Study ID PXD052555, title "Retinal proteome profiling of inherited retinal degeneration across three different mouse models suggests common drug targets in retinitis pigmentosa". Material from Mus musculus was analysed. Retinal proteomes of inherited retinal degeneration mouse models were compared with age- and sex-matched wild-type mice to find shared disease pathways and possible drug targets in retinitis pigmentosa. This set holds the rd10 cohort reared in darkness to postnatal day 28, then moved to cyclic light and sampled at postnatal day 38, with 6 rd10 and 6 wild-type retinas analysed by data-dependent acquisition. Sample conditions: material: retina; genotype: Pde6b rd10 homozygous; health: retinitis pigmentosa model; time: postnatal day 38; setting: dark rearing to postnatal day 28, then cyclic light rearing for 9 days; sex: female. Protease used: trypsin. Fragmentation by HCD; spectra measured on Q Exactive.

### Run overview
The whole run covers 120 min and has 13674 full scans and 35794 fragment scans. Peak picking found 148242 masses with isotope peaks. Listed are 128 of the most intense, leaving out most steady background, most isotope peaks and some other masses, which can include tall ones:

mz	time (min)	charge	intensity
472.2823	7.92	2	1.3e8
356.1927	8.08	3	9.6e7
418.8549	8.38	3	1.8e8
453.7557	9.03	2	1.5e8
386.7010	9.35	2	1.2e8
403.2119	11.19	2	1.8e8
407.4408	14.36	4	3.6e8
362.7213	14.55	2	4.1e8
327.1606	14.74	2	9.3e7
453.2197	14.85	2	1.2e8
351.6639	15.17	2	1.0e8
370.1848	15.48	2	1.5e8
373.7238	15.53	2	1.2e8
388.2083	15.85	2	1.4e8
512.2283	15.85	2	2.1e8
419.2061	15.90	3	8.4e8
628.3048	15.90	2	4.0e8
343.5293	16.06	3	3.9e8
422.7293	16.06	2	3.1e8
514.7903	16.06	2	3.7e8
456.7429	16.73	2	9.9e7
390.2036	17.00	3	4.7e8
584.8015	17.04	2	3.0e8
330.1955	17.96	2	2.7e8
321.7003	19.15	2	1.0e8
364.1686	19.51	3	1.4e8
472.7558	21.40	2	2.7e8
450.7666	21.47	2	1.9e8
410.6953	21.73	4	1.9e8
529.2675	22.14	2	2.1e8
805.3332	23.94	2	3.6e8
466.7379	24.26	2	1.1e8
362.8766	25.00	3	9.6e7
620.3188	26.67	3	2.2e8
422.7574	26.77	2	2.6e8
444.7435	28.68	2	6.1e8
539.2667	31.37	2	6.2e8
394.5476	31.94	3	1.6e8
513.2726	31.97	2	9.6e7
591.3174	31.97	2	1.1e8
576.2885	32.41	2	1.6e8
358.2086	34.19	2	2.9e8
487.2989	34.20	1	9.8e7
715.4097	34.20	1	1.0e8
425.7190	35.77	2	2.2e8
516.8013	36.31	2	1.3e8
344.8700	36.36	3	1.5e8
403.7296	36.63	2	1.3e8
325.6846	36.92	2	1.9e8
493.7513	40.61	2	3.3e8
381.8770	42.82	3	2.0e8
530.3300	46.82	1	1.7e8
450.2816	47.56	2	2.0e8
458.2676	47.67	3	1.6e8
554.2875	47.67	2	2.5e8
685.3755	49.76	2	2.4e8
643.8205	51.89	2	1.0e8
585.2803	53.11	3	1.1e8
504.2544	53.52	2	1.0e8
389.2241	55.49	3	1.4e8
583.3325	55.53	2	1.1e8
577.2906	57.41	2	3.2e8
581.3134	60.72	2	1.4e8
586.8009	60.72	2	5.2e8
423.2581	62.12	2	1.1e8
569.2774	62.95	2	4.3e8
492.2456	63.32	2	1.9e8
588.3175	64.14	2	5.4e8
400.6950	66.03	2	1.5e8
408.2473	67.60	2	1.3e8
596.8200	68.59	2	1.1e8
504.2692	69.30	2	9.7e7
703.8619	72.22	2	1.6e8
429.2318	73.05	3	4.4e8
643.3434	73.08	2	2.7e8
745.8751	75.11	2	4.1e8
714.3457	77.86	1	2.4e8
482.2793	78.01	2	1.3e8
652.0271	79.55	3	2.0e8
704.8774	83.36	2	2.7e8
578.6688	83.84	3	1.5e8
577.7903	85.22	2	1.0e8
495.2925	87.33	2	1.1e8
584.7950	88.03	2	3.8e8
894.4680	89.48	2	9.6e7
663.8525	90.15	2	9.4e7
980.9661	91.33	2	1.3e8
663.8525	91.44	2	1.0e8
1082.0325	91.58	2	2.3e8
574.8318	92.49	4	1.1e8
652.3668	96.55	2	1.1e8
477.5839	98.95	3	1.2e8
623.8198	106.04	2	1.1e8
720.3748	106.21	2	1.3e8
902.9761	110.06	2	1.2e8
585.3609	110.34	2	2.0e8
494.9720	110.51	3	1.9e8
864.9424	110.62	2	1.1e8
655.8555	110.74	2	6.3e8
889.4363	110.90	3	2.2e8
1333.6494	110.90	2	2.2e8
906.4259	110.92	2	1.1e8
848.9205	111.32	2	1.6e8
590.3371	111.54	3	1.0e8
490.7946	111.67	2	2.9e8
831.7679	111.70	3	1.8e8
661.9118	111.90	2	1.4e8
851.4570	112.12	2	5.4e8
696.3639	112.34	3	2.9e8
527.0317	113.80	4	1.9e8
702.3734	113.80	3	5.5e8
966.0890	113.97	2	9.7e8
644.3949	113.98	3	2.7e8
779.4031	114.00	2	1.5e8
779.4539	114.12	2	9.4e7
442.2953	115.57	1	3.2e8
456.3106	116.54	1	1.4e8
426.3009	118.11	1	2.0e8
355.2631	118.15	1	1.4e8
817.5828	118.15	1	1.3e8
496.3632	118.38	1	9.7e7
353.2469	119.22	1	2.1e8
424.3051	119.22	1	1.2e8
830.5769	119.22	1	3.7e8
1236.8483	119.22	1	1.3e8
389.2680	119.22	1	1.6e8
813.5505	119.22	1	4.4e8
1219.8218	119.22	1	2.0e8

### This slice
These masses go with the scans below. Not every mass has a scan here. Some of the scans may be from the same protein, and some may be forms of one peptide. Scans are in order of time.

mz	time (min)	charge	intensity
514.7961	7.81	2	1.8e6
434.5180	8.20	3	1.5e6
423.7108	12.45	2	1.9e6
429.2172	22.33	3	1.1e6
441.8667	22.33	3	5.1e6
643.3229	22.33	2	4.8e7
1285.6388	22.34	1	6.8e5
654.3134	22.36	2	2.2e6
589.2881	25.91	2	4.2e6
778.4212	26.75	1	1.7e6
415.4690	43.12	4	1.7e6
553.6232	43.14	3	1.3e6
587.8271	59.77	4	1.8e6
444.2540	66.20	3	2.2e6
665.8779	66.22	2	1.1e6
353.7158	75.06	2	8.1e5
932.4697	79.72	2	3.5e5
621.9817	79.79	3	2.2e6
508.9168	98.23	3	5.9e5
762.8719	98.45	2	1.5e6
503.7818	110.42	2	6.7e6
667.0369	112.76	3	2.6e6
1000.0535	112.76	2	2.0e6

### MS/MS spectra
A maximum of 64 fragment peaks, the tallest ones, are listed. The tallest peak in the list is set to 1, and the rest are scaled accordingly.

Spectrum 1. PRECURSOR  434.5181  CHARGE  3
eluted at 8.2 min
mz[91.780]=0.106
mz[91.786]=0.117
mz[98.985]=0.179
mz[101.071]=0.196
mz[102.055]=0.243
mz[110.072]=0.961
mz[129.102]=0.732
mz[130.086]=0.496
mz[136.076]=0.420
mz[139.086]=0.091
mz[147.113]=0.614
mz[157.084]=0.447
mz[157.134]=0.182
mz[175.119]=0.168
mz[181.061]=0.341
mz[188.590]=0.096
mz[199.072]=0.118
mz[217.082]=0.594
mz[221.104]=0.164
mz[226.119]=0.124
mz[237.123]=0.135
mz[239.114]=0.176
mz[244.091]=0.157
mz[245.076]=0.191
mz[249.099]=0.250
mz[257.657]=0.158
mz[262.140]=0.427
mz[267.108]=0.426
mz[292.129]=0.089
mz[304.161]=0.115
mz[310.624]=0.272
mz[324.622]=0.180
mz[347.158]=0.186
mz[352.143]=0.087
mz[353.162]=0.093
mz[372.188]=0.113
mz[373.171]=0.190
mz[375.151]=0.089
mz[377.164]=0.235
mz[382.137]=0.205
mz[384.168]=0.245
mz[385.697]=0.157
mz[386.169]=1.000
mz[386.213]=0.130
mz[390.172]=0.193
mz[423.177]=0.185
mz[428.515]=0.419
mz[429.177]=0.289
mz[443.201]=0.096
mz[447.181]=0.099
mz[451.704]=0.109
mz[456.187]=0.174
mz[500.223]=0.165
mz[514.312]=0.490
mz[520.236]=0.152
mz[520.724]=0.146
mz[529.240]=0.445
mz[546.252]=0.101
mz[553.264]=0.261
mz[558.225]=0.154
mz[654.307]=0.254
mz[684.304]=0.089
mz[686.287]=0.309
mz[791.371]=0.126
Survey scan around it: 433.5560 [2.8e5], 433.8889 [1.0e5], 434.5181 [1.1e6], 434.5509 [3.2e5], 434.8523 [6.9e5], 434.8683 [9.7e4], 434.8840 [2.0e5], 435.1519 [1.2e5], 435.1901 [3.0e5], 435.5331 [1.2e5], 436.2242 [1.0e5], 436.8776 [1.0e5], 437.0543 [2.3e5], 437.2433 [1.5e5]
Sequences that fit:
1) DEHEHTYQDK	99%
Identified fragments: {"101.07": "imm(Q)", "102.06": "imm(E)", "110.07": "imm(H)", "129.10": "y1-H2O", "130.09": "y1-NH3", "136.08": "imm(Y)", "147.11": "y1", "217.08": "a2", "221.10": "int HT-H2O", "239.11": "int HT", "244.09": "int QD", "245.08": "b2", "249.10": "int EH-H2O", "262.14": "y2", "267.11": "int EH", "292.13": "int YQ", "324.62": "b5^2+", "353.16": "y8^3+", "372.19": "y3-H2O", "373.17": "y3-NH3", "375.15": "b6^2+", "382.14": "b3", "428.52": "parent-H2O^3+", "451.70": "y7-H2O^2+", "520.24": "y8-H2O^2+", "520.72": "y8-NH3^2+", "529.24": "y8^2+", "553.26": "y4", "654.31": "y5", "791.37": "y6"}

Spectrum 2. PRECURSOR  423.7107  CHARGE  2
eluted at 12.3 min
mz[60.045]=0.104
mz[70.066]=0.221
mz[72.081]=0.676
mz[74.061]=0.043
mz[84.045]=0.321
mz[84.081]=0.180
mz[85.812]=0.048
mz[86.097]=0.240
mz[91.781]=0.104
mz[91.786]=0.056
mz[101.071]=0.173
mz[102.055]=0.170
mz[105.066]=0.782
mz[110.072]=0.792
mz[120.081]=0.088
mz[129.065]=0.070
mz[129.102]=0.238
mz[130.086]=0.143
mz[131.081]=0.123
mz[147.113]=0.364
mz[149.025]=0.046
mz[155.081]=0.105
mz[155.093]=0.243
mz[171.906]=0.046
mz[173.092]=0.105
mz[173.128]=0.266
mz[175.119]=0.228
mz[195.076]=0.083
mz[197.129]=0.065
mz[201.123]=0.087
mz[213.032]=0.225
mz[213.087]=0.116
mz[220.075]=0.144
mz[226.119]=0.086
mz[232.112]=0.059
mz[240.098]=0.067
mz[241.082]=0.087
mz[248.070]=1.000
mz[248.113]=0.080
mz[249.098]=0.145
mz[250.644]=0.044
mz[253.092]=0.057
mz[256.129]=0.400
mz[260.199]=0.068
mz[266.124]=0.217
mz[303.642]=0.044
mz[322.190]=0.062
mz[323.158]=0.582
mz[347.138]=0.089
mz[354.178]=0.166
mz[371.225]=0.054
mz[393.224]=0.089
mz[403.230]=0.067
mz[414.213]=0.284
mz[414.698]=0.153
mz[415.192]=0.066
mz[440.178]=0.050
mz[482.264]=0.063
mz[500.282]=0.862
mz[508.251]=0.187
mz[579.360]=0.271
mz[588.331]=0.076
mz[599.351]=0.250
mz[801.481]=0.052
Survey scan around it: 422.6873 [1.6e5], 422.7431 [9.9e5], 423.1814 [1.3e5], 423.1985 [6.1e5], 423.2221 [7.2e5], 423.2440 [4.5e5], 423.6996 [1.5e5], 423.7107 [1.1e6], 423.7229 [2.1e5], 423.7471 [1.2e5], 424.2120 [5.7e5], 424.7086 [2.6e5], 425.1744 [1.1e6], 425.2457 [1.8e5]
Sequences that fit:
1) SC[Carbamidomethyl]VPGAQK	98%
Identified fragments: {"60.05": "a1", "70.07": "imm(P)", "72.08": "imm(V)", "84.05": "imm(Q-NH3)", "84.08": "imm(K-NH3)", "101.07": "imm(Q)", "129.10": "y1-H2O", "130.09": "y1-NH3", "147.11": "y1", "220.08": "a2", "226.12": "int PGA", "248.07": "b2", "250.64": "y5^2+", "347.14": "b3", "354.18": "int PGAQ", "403.23": "y4", "500.28": "y5", "599.35": "y6"}

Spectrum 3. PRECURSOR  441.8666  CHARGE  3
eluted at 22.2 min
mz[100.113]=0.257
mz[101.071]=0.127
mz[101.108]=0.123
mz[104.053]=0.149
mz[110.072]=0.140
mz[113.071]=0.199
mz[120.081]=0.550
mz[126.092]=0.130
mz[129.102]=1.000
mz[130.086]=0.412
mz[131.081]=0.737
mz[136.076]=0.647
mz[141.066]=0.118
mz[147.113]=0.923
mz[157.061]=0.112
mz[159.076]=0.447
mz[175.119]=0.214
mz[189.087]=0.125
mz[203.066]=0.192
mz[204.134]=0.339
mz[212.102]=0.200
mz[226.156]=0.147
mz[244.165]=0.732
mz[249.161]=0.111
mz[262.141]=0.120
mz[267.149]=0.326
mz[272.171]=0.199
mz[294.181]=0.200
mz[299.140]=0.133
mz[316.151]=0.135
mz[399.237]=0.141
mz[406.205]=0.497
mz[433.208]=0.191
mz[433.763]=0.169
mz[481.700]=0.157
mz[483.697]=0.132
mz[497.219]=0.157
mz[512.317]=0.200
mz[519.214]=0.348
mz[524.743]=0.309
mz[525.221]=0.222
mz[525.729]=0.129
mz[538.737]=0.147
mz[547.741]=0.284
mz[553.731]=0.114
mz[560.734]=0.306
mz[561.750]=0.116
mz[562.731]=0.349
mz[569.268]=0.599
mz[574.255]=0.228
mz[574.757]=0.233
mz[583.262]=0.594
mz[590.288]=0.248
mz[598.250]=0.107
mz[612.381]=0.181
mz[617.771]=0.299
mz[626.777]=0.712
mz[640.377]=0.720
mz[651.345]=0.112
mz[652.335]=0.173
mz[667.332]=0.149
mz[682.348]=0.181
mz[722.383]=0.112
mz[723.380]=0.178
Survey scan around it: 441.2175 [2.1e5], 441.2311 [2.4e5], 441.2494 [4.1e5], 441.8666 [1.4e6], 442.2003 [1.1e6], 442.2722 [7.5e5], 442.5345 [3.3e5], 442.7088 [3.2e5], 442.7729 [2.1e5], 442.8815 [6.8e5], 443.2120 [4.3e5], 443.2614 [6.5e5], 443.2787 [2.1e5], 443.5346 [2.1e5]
Sequences that fit:
1) ASATTAVNPGPDGK, carrying a calcium ion in place of two protons (+37.947 Da) at an undetermined site	40%
Identified fragments: {"101.11": "imm(K)", "129.10": "y1-H2O", "130.09": "y1-NH3", "131.08": "a2", "141.07": "b2-H2O", "147.11": "y1", "159.08": "b2", "204.13": "y2", "212.10": "b3-H2O", "497.22": "y10^2+", "538.74": "y11-H2O^2+", "547.74": "y11^2+", "574.26": "y12-H2O^2+", "574.76": "y12-H2O^2+ 13C", "583.26": "y12^2+", "617.77": "y13-H2O^2+", "626.78": "y13^2+"}

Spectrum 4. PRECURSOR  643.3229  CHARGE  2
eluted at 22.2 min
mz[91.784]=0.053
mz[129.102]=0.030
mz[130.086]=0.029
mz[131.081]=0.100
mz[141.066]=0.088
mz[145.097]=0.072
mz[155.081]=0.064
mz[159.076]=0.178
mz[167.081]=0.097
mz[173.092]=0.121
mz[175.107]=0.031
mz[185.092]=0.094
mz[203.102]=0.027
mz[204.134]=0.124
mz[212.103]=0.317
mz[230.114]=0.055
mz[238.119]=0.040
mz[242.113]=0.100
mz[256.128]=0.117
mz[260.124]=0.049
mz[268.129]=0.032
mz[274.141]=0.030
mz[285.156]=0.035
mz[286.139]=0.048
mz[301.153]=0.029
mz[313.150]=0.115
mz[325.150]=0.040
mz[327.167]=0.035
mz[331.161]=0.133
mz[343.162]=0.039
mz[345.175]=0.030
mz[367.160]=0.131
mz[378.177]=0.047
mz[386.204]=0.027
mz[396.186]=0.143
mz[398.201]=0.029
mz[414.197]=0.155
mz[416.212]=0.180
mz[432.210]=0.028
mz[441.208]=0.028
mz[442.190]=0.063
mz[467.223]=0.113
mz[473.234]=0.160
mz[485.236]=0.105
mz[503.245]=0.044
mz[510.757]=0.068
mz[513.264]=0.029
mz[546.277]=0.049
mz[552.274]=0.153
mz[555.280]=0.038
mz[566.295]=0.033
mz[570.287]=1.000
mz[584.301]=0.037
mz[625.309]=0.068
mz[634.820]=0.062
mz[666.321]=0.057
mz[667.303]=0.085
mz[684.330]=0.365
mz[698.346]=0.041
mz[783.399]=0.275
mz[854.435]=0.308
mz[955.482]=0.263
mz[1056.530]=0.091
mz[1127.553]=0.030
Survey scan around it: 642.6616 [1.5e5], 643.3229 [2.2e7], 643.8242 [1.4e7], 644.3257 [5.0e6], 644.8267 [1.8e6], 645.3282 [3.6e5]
Sequences that fit:
1) ASATTAVNPGPDGK	99%
Identified fragments: {"129.10": "y1-H2O", "130.09": "y1-NH3", "131.08": "a2", "141.07": "b2-H2O", "145.10": "int AT-CO", "155.08": "int PG", "159.08": "b2", "173.09": "int AT", "175.11": "int TT-CO", "185.09": "int TT-H2O", "203.10": "int TT", "204.13": "y2", "212.10": "b3-H2O", "230.11": "b3", "242.11": "int SAT-H2O", "256.13": "int ATT-H2O", "260.12": "int SAT", "274.14": "int ATT", "285.16": "int AVN", "301.15": "y3-H2O", "313.15": "b4-H2O", "331.16": "b4", "345.18": "int ATTA", "367.16": "int PGPD", "386.20": "int TAVN", "398.20": "y4-H2O", "414.20": "b5-H2O", "416.21": "y4", "432.21": "b5", "473.23": "y5", "485.24": "b6-H2O", "503.25": "b6", "552.27": "y6-H2O", "555.28": "y12-H2O^2+", "570.29": "y6", "584.30": "b7-H2O", "666.32": "y7-H2O", "667.30": "y7-NH3", "684.33": "y7", "698.35": "b8-H2O", "783.40": "y8", "854.44": "y9", "955.48": "y10", "1056.53": "y11"}

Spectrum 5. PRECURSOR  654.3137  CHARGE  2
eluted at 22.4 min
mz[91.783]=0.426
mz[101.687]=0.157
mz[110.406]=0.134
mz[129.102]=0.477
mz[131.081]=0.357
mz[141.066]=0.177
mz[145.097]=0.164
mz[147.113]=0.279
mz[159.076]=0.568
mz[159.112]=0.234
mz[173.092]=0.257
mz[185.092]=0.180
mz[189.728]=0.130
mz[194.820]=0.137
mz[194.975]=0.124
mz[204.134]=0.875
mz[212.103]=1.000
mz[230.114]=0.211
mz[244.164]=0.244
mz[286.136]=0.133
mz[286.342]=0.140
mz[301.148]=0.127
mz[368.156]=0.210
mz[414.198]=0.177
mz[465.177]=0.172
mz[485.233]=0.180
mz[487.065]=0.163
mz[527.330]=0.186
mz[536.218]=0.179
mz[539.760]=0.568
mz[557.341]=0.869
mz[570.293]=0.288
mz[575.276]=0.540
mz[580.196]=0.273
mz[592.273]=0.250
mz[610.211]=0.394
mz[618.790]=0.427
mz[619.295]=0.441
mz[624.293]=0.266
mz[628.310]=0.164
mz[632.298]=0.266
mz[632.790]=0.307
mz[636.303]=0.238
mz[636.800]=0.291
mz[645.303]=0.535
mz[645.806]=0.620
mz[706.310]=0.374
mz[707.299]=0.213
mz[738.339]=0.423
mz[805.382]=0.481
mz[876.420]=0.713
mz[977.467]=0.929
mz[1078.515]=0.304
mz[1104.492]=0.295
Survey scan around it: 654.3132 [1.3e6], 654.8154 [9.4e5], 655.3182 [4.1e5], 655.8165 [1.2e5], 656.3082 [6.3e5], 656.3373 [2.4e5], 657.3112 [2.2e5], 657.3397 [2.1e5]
Against scan 4, the neutral mass is about 21.98 Da heavier. Shared peaks include that scan's b2, b3 and y2. Moved by the same mass: scan 4's y6 to 592.27, y7 to 706.31, y8 to 805.38, y9 to 876.42, y10 to 977.47.
Sequences that fit:
1) ASATTAVNPGPDGK, carrying a sodium ion in place of a proton (+21.982 Da) at an undetermined site	90%
Identified fragments: {"129.10": "y1-H2O", "131.08": "a2", "141.07": "b2-H2O", "145.10": "int AT-CO", "147.11": "y1", "159.08": "b2", "173.09": "int AT", "204.13": "y2", "212.10": "b3-H2O", "230.11": "b3", "414.20": "b5-H2O", "485.23": "b6-H2O", "539.76": "y11^2+", "575.28": "y12^2+", "592.27": "y6", "618.79": "y13^2+", "619.30": "y13^2+ 13C", "645.30": "parent-H2O^2+", "645.81": "parent-NH3^2+", "706.31": "y7", "805.38": "y8", "876.42": "y9", "977.47": "y10", "1078.52": "y11", "1104.49": "b12"}

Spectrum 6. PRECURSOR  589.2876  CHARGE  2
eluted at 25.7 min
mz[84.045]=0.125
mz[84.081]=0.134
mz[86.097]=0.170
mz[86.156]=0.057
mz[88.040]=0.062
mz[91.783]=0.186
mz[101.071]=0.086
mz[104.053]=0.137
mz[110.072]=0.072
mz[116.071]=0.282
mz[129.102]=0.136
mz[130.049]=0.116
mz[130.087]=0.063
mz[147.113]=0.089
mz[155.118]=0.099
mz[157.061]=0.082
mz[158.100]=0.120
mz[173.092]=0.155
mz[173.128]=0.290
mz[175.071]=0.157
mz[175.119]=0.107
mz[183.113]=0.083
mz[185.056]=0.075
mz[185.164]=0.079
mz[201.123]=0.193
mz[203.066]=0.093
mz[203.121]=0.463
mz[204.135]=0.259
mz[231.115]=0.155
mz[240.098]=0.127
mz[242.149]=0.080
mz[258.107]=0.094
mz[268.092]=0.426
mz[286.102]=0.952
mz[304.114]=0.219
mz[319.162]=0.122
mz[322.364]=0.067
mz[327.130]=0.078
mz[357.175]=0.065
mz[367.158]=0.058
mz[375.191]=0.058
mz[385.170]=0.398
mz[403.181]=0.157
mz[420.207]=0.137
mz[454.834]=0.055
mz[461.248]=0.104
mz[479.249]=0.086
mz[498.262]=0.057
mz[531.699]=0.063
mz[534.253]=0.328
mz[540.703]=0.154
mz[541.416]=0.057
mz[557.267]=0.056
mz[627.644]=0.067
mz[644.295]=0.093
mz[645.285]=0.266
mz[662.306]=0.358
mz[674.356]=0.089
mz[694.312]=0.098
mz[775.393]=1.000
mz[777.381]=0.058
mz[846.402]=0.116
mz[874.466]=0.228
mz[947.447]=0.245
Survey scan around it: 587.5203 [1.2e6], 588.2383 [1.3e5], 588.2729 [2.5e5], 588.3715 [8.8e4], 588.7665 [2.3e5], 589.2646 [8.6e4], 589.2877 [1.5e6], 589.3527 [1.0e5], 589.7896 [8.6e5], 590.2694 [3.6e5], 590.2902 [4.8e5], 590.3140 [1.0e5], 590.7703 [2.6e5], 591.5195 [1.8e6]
Sequences that fit:
1) DSTVLQNTDGK	99%
Identified fragments: {"84.05": "imm(Q-NH3)", "84.08": "imm(K-NH3)", "86.10": "imm(L/I)", "88.04": "a1", "101.07": "imm(Q)", "129.10": "y1-H2O", "130.09": "y1-NH3", "147.11": "y1", "173.13": "int TV-CO", "175.07": "a2", "183.11": "int TV-H2O", "185.06": "b2-H2O", "201.12": "int TV", "203.07": "b2", "204.14": "y2", "242.15": "int LQ", "286.10": "b3-H2O", "304.11": "b3", "319.16": "y3", "385.17": "b4-H2O", "403.18": "b4", "420.21": "y4", "479.25": "y9-H2O^2+", "498.26": "b5-H2O", "534.25": "y5", "644.30": "y6-H2O", "645.29": "y6-NH3", "662.31": "y6", "775.39": "y7", "874.47": "y8"}

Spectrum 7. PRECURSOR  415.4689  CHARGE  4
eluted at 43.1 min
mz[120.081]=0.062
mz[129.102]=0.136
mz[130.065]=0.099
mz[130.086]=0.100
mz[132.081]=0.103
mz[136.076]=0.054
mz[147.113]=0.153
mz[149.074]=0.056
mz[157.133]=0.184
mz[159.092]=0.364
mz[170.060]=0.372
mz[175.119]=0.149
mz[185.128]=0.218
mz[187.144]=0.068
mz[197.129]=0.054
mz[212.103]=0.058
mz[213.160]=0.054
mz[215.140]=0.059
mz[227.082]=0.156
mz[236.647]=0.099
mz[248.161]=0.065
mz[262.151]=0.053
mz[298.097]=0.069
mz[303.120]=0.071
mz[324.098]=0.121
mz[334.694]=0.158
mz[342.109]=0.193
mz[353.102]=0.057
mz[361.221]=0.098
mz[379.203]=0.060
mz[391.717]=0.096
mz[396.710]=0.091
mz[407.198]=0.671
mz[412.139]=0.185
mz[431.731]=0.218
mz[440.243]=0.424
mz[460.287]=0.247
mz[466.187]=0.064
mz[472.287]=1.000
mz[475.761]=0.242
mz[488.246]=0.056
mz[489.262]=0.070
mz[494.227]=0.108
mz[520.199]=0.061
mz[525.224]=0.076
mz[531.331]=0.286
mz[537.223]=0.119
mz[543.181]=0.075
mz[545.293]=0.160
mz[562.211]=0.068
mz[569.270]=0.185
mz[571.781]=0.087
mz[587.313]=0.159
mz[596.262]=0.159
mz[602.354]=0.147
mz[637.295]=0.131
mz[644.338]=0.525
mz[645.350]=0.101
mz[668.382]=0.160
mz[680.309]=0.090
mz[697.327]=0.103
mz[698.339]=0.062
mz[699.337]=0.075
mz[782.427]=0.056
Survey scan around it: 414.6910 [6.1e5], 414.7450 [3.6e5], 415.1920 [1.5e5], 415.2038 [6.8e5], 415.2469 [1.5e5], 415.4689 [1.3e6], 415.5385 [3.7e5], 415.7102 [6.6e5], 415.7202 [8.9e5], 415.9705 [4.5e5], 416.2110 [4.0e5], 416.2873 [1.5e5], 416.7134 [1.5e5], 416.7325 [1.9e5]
Sequences that fit:
1) NC[Carbamidomethyl]HLAIAPNHAVVSR	99%
Identified fragments: {"175.12": "y1", "262.15": "y2", "334.69": "y6^2+", "361.22": "y3", "391.72": "y7^2+", "412.14": "b3", "431.73": "y8-NH3^2+", "440.24": "y8^2+", "460.29": "y4", "475.76": "y9^2+", "525.22": "b4", "531.33": "y5", "596.26": "b5", "668.38": "y6", "782.43": "y7"}

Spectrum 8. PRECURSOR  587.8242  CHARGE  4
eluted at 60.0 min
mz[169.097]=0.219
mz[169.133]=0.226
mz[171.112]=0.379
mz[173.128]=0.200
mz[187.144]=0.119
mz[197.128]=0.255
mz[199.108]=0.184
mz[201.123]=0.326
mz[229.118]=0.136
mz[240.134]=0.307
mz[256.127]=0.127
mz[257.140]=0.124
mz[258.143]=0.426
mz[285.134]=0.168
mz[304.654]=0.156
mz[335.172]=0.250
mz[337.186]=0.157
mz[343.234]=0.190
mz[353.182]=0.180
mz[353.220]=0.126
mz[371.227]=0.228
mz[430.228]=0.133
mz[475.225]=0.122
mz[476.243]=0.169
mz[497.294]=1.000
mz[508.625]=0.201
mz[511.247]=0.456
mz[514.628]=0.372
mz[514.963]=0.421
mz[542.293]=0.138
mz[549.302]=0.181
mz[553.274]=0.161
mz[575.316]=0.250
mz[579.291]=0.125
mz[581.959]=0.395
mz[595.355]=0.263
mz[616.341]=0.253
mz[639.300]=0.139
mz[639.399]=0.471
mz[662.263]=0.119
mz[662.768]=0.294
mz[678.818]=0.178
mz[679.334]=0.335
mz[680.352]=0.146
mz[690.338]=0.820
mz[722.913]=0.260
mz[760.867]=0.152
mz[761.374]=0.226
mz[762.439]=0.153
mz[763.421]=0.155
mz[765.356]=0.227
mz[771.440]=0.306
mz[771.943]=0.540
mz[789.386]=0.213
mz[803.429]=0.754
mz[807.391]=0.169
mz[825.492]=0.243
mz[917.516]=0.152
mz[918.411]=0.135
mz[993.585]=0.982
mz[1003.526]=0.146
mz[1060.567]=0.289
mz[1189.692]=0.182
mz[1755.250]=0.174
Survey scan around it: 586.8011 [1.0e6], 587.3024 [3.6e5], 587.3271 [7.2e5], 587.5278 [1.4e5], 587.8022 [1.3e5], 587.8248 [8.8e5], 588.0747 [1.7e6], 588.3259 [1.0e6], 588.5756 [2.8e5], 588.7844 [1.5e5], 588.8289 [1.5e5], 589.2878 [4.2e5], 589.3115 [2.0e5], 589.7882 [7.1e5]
Sequences that fit:
1) GAPSTGPAPAPGPTPVPASVPRPAAK	90%
Identified fragments: {"201.12": "y2-NH3", "240.13": "int APA", "256.13": "int APS", "337.19": "int PAPA", "353.18": "int PGPT", "497.29": "y10^2+", "511.25": "int PSTGPA", "514.63": "y16^3+", "514.96": "y16^3+ 13C", "549.30": "int PGPTPV", "595.36": "y12^2+", "639.30": "b8", "639.40": "y6", "722.91": "y15^2+", "762.44": "y16-H2O^2+", "771.44": "y16^2+", "771.94": "y16^2+ 13C", "789.39": "b10-H2O", "807.39": "b10", "825.49": "y8", "993.59": "y10", "1189.69": "y12"}
Probable co-eluting peptide: IGSLIDVNQSK [z=2] - b2 171.11, b3 258.14, b4 371.23, y4 476.24, y5 575.32, y6 690.34

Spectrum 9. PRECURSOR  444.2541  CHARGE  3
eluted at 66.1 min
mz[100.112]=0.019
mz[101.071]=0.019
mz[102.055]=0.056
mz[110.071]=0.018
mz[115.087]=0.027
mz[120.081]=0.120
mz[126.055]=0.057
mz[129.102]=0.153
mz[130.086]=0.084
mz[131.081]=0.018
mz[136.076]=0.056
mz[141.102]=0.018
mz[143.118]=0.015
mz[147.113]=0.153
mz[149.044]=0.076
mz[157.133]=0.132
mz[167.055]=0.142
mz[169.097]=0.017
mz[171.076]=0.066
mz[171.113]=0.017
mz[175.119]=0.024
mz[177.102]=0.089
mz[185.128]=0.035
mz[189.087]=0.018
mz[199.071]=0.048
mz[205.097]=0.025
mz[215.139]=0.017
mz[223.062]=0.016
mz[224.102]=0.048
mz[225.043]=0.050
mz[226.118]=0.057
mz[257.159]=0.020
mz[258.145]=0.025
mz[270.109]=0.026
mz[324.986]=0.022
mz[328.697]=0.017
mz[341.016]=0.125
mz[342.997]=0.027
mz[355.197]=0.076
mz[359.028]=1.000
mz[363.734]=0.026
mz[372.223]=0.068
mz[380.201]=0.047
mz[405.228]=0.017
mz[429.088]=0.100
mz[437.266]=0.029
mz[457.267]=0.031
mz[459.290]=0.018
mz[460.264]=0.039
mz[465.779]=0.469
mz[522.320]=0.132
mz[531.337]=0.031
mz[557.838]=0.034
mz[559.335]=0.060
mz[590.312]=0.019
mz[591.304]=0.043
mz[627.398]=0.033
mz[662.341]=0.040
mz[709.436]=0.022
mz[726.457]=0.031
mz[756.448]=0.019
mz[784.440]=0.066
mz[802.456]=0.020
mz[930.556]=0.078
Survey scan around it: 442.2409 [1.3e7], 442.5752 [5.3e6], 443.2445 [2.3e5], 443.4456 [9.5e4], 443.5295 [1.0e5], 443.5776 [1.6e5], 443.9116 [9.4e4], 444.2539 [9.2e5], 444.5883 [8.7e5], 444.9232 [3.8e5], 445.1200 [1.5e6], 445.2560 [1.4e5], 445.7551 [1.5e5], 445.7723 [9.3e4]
Sequences that fit:
1) ESAIGFVRVPQK	99%
Identified fragments: {"101.07": "imm(Q)", "102.06": "a1", "120.08": "imm(F)", "129.10": "y1-H2O", "130.09": "y1-NH3", "147.11": "y1", "189.09": "a2", "199.07": "b2-H2O", "257.16": "y2-H2O", "258.15": "y2-NH3", "270.11": "b3-H2O", "355.20": "y3-NH3", "363.73": "y6^2+", "372.22": "y3", "437.27": "y7^2+", "457.27": "y8-NH3^2+", "460.26": "int GFVR", "465.78": "y8^2+", "522.32": "y9^2+", "557.84": "y10^2+", "627.40": "y5", "709.44": "y6-NH3", "726.46": "y6", "930.56": "y8"}

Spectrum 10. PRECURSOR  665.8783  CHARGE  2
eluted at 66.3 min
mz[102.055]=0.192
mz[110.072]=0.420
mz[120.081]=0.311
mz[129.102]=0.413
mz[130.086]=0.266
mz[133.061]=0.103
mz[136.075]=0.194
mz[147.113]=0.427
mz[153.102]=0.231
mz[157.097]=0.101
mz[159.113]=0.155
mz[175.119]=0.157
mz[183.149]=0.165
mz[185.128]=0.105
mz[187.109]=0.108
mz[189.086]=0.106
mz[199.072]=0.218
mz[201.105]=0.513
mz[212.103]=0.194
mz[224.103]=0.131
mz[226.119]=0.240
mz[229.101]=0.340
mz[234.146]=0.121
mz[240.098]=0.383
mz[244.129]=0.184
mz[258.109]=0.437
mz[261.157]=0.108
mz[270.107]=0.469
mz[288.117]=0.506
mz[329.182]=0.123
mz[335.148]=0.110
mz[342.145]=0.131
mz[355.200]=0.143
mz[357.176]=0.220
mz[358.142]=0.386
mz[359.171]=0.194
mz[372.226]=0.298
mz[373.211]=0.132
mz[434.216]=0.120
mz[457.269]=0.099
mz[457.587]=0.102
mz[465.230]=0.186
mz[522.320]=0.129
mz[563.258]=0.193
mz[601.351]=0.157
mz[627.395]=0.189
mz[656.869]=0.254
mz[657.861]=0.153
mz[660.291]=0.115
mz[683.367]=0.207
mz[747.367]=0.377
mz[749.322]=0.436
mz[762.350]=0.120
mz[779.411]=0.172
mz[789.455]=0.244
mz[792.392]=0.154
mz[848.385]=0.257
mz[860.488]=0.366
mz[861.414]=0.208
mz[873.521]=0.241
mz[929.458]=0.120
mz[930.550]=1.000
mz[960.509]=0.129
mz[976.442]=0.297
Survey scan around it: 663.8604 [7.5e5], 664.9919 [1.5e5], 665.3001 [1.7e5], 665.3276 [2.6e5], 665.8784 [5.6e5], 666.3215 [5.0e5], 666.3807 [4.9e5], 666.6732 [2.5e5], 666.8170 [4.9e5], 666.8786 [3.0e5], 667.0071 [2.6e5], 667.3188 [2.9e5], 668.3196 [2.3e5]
The same neutral mass as scan 9, at another charge and at about the same time. The peaks in common include scan 9's y1, y3, y5, y8 and y9^2+.
Sequences that fit:
1) ESAIGFVRVPQK	99%
Identified fragments: {"102.06": "a1", "120.08": "imm(F)", "129.10": "y1-H2O", "130.09": "y1-NH3", "147.11": "y1", "189.09": "a2", "199.07": "b2-H2O", "270.11": "b3-H2O", "288.12": "b3", "329.18": "int SAIG", "355.20": "y3-NH3", "372.23": "y3", "457.27": "y8-NH3^2+", "522.32": "y9^2+", "601.35": "y11^2+", "627.40": "y5", "656.87": "parent-H2O^2+", "873.52": "y7", "930.55": "y8"}

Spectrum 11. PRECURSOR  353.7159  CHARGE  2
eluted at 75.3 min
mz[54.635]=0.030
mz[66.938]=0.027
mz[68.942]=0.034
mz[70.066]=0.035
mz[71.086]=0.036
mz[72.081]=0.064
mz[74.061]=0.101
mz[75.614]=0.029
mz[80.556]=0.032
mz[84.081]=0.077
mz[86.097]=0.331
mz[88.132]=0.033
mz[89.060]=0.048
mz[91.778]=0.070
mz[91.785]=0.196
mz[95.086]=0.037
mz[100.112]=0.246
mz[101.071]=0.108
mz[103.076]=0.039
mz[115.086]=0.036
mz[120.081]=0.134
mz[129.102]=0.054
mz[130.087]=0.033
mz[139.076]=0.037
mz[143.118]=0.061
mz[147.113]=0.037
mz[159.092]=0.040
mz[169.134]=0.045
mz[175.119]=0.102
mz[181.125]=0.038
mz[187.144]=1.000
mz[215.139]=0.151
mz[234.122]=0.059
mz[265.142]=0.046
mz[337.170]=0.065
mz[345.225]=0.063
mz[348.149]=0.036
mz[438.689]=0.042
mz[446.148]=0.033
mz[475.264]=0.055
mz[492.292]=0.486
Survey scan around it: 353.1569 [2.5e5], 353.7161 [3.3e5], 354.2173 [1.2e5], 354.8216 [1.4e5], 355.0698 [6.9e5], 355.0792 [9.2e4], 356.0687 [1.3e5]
Sequences that fit: unidentified

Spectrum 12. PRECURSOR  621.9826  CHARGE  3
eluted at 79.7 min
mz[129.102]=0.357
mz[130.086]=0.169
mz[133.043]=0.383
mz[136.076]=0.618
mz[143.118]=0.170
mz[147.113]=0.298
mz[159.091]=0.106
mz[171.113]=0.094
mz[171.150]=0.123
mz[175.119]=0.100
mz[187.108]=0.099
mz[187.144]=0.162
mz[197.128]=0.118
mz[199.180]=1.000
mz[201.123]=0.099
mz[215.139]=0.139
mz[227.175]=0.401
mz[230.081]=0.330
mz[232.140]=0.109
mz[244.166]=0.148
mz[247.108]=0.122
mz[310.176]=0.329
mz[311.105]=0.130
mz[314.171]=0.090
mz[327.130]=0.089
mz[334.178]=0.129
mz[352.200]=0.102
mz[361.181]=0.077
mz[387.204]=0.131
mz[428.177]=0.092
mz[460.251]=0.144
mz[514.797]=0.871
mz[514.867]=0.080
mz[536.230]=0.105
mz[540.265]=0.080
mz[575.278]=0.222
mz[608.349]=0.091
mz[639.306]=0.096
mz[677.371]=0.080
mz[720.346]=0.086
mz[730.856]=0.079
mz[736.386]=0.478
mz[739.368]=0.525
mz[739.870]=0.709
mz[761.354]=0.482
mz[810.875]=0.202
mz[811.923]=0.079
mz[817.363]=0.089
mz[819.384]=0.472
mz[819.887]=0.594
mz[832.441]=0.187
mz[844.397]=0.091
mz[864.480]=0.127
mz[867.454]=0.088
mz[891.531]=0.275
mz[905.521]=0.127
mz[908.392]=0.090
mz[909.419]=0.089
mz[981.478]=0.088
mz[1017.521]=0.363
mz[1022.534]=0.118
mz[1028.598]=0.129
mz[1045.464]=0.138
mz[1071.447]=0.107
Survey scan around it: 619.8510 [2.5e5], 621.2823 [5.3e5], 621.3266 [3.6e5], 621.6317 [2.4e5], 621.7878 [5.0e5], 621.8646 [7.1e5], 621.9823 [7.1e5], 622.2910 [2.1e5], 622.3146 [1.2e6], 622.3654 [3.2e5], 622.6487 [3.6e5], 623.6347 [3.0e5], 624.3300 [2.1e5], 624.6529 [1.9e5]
Sequences that fit:
1) LLC[Carbamidomethyl]PDNTWKPVTEYK	99%
Identified fragments: {"129.10": "y1-H2O", "130.09": "y1-NH3", "133.04": "imm(C(cam))", "136.08": "imm(Y)", "147.11": "y1", "159.09": "imm(W)", "199.18": "a2", "227.18": "b2", "310.18": "y2", "327.13": "int PDN", "387.20": "b3", "428.18": "int PDNT", "540.27": "y4", "730.86": "y12-NH3^2+", "736.39": "y6", "739.37": "y12^2+", "739.87": "y12^2+ 13C", "810.88": "y13-NH3^2+", "819.38": "y13^2+", "819.89": "y13^2+ 13C", "864.48": "y7"}

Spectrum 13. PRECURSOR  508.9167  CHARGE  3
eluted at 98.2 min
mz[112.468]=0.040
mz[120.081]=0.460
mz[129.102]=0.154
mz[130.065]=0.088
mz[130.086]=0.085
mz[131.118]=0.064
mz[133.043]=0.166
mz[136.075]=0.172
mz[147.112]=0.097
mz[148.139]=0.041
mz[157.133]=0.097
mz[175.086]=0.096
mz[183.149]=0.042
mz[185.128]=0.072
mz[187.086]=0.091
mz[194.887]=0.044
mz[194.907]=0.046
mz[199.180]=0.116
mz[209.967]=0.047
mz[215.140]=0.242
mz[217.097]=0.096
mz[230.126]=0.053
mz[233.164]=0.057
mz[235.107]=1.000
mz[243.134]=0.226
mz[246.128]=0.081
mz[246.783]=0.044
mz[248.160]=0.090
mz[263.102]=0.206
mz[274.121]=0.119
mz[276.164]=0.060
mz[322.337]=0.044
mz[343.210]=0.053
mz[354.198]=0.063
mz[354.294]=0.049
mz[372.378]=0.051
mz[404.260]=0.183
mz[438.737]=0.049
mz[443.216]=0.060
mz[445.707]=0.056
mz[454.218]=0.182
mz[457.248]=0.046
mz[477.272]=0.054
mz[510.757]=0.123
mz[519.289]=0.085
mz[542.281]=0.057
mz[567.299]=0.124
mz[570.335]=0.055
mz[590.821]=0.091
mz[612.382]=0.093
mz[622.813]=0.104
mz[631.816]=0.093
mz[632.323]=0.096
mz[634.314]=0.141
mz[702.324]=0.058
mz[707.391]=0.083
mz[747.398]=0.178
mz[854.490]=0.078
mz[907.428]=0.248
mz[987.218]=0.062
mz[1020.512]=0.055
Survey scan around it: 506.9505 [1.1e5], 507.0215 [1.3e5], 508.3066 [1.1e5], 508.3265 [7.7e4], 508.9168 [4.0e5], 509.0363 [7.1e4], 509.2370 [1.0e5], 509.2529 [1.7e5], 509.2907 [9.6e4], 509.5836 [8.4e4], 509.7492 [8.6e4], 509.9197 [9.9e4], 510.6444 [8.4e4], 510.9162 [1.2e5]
Sequences that fit:
1) DFELLC[Carbamidomethyl]LDDTRK	99%
Identified fragments: {"120.08": "imm(F)", "129.10": "y1-H2O", "130.09": "y1-NH3", "133.04": "imm(C(cam))", "147.11": "y1", "215.14": "int EL-CO", "235.11": "a2", "243.13": "int EL", "246.13": "int LC[Carbamidomethyl]-CO", "263.10": "b2", "274.12": "int LC[Carbamidomethyl]", "404.26": "y3", "445.71": "y7-NH3^2+", "454.22": "y7^2+", "510.76": "y8^2+", "519.29": "y4", "567.30": "y9^2+", "622.81": "y10-H2O^2+", "631.82": "y10^2+", "632.32": "y10^2+ 13C", "634.31": "y5", "747.40": "y6", "907.43": "y7", "1020.51": "y8"}

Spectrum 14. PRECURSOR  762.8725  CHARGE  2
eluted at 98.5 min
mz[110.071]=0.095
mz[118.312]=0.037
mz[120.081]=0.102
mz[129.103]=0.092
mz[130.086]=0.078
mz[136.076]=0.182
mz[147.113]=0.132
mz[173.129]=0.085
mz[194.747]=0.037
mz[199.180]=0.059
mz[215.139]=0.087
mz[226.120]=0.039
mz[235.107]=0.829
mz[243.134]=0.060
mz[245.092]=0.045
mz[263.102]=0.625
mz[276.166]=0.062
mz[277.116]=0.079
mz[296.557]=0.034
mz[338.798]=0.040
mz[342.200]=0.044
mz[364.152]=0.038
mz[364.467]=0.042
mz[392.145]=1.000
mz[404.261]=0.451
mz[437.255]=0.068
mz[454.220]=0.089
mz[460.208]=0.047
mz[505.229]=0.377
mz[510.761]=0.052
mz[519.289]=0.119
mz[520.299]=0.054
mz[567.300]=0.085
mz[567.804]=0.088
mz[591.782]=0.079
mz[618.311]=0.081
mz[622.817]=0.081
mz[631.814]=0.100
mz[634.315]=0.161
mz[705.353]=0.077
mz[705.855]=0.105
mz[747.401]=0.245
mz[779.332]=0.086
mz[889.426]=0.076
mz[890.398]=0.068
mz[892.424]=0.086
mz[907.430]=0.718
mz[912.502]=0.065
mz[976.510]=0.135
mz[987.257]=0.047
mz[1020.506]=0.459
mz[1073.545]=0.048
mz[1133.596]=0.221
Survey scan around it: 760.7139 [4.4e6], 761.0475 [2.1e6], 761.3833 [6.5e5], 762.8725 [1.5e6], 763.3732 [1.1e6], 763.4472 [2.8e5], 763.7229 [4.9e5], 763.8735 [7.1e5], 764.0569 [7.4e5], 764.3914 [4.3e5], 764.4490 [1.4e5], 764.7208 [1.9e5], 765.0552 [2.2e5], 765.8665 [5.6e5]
The same neutral mass as scan 13, at another charge and at about the same time. The peaks in common include that scan's y5, y6, y7, y7^2+, y8, y8^2+, y9^2+ and y10^2+.
Sequences that fit:
1) DFELLC[Carbamidomethyl]LDDTRK	99%
Identified fragments: {"120.08": "imm(F)", "129.10": "y1-H2O", "130.09": "y1-NH3", "147.11": "y1", "215.14": "int EL-CO", "235.11": "a2", "243.13": "int EL", "245.09": "b2-H2O", "263.10": "b2", "277.12": "int FE", "364.15": "a3", "392.15": "b3", "404.26": "y3", "454.22": "y7^2+", "505.23": "b4", "510.76": "y8^2+", "519.29": "y4", "567.30": "y9^2+", "567.80": "y9^2+ 13C", "618.31": "b5", "622.82": "y10-H2O^2+", "631.81": "y10^2+", "634.32": "y5", "705.35": "y11^2+", "705.86": "y11^2+ 13C", "747.40": "y6", "889.43": "y7-H2O", "890.40": "y7-NH3", "907.43": "y7", "1020.51": "y8", "1133.60": "y9"}

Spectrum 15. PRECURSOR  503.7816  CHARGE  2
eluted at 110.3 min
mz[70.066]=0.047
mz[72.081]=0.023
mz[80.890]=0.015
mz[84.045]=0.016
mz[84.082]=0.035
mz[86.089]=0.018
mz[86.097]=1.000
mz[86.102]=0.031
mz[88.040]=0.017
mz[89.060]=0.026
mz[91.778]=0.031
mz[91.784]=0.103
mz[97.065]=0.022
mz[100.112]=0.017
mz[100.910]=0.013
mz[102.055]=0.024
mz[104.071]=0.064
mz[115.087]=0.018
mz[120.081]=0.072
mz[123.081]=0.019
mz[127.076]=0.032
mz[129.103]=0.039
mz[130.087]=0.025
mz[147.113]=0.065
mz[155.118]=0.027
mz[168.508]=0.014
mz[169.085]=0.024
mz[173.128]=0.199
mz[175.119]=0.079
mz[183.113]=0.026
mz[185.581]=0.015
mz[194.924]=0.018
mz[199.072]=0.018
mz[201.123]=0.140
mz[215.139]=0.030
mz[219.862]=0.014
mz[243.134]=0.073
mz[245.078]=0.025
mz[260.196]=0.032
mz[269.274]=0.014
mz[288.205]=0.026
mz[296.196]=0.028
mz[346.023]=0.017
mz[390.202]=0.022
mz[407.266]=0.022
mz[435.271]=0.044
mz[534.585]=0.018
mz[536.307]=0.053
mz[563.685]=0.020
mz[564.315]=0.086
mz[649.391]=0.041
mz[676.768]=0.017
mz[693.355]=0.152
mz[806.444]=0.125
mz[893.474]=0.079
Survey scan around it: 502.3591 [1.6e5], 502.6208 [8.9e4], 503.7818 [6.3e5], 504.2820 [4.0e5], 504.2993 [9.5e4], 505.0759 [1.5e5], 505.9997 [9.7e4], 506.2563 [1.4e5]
Sequences that fit:
1) LSLEEFIR	99%
Identified fragments: {"84.05": "imm(E-H2O)", "86.10": "imm(L/I)", "102.06": "imm(E)", "120.08": "imm(F)", "173.13": "a2", "175.12": "y1", "183.11": "b2-H2O", "201.12": "b2", "215.14": "int LE-CO", "243.13": "int LE", "288.21": "y2", "296.20": "b3-H2O", "390.20": "int EFI", "435.27": "y3", "564.32": "y4", "693.36": "y5", "806.44": "y6", "893.47": "y7"}

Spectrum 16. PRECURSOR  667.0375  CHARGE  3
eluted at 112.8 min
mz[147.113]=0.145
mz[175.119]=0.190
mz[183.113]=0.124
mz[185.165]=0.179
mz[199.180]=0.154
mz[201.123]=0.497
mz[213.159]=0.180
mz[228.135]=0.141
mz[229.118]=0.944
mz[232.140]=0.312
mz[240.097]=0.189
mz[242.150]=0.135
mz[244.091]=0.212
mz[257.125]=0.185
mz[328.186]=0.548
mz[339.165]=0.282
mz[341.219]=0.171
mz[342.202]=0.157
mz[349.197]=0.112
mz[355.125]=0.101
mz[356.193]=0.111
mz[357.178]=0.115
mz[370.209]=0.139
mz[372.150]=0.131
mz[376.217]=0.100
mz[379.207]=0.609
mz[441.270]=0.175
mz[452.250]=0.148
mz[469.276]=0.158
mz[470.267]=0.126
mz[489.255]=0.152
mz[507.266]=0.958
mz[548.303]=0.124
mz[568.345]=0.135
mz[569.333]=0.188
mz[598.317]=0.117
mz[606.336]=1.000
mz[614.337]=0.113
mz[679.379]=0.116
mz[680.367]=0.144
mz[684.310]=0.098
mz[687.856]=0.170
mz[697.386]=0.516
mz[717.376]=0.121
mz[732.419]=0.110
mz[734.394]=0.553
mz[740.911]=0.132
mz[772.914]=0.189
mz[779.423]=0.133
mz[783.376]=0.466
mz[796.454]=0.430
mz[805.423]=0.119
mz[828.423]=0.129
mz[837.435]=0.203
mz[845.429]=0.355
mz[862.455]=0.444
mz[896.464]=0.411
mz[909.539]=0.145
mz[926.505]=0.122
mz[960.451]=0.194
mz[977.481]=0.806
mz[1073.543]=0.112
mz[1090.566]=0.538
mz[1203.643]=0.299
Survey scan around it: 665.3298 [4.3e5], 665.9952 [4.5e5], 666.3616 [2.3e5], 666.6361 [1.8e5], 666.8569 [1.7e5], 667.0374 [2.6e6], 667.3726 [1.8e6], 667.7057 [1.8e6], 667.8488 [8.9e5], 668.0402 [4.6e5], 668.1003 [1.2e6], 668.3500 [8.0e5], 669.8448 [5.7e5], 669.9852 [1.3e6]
Sequences that fit:
1) VEVLQQVLLDQQVQFGR	99%
Identified fragments: {"175.12": "y1", "185.17": "int VL-CO", "201.12": "a2", "213.16": "int VL", "228.14": "int QV", "229.12": "b2", "232.14": "y2", "242.15": "int LQ", "244.09": "int DQ", "257.13": "int QQ", "328.19": "b3", "341.22": "int VLQ", "342.20": "int EVL", "356.19": "int QQV", "357.18": "int LDQ", "370.21": "int LQQ", "372.15": "int DQQ", "379.21": "y3", "441.27": "b4", "469.28": "int VLQQ", "489.26": "y4-H2O", "507.27": "y4", "569.33": "b5", "606.34": "y5", "679.38": "b6-H2O", "680.37": "b6-NH3", "697.39": "b6", "734.39": "y6", "779.42": "b7-NH3", "796.45": "b7", "845.43": "y7-NH3", "862.46": "y7", "909.54": "b8", "960.45": "y8-NH3", "977.48": "y8", "1073.54": "y9-NH3", "1090.57": "y9", "1203.64": "y10"}

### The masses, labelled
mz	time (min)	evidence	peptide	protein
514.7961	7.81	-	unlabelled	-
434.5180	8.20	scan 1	DEHEHTYQDK	Tm9sf3
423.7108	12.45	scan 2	SC[Carbamidomethyl]VPGAQK	Ltf
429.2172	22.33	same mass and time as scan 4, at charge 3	ASATTAVNPGPDGK	Crybb1
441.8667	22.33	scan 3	ASATTAVNPGPDGK and a calcium ion in place of two protons (+37.947 Da), position not fixed by the fragments (only a guess)	Crybb1, if the peptide is right
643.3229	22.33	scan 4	ASATTAVNPGPDGK	Crybb1
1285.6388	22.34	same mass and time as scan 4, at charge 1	ASATTAVNPGPDGK	Crybb1
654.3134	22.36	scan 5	ASATTAVNPGPDGK + a sodium ion in place of a proton (+21.982 Da) (site open)	Crybb1
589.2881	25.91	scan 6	DSTVLQNTDGK	Ltf
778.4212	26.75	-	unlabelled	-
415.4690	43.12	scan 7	NC[Carbamidomethyl]HLAIAPNHAVVSR	Ltf
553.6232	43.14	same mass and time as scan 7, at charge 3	NC[Carbamidomethyl]HLAIAPNHAVVSR	Ltf
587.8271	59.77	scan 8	GAPSTGPAPAPGPTPVPASVPRPAAK	Crybb1
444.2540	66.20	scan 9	ESAIGFVRVPQK	Ltf
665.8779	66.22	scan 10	ESAIGFVRVPQK	Ltf
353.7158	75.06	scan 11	unlabelled	-
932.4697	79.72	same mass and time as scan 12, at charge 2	LLC[Carbamidomethyl]PDNTWKPVTEYK	Ltf
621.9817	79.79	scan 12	LLC[Carbamidomethyl]PDNTWKPVTEYK	Ltf
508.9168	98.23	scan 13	DFELLC[Carbamidomethyl]LDDTRK	Ltf
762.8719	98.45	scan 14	DFELLC[Carbamidomethyl]LDDTRK	Ltf
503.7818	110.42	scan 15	LSLEEFIR	Hpca (or a close relative)
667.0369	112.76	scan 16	VEVLQQVLLDQQVQFGR	Ltf
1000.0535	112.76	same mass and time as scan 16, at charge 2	VEVLQQVLLDQQVQFGR	Ltf

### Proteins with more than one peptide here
- Scans 2, 6, 7, 9, 10, 12, 13, 14 and 16: 7 peptides of Lactotransferrin (Ltf, P08071). These scans cover residues 174-181, 247-261, 320-331, 563-573, 586-597, 604-618 and 622-638 of its 707 residues.
- Scans 4, 5 and 8: 2 peptides of Beta-crystallin B1 (Crybb1, Q9WVJ5). These scans cover residues 7-20 and 23-48 of its 250 residues. Scan 3 may belong here too.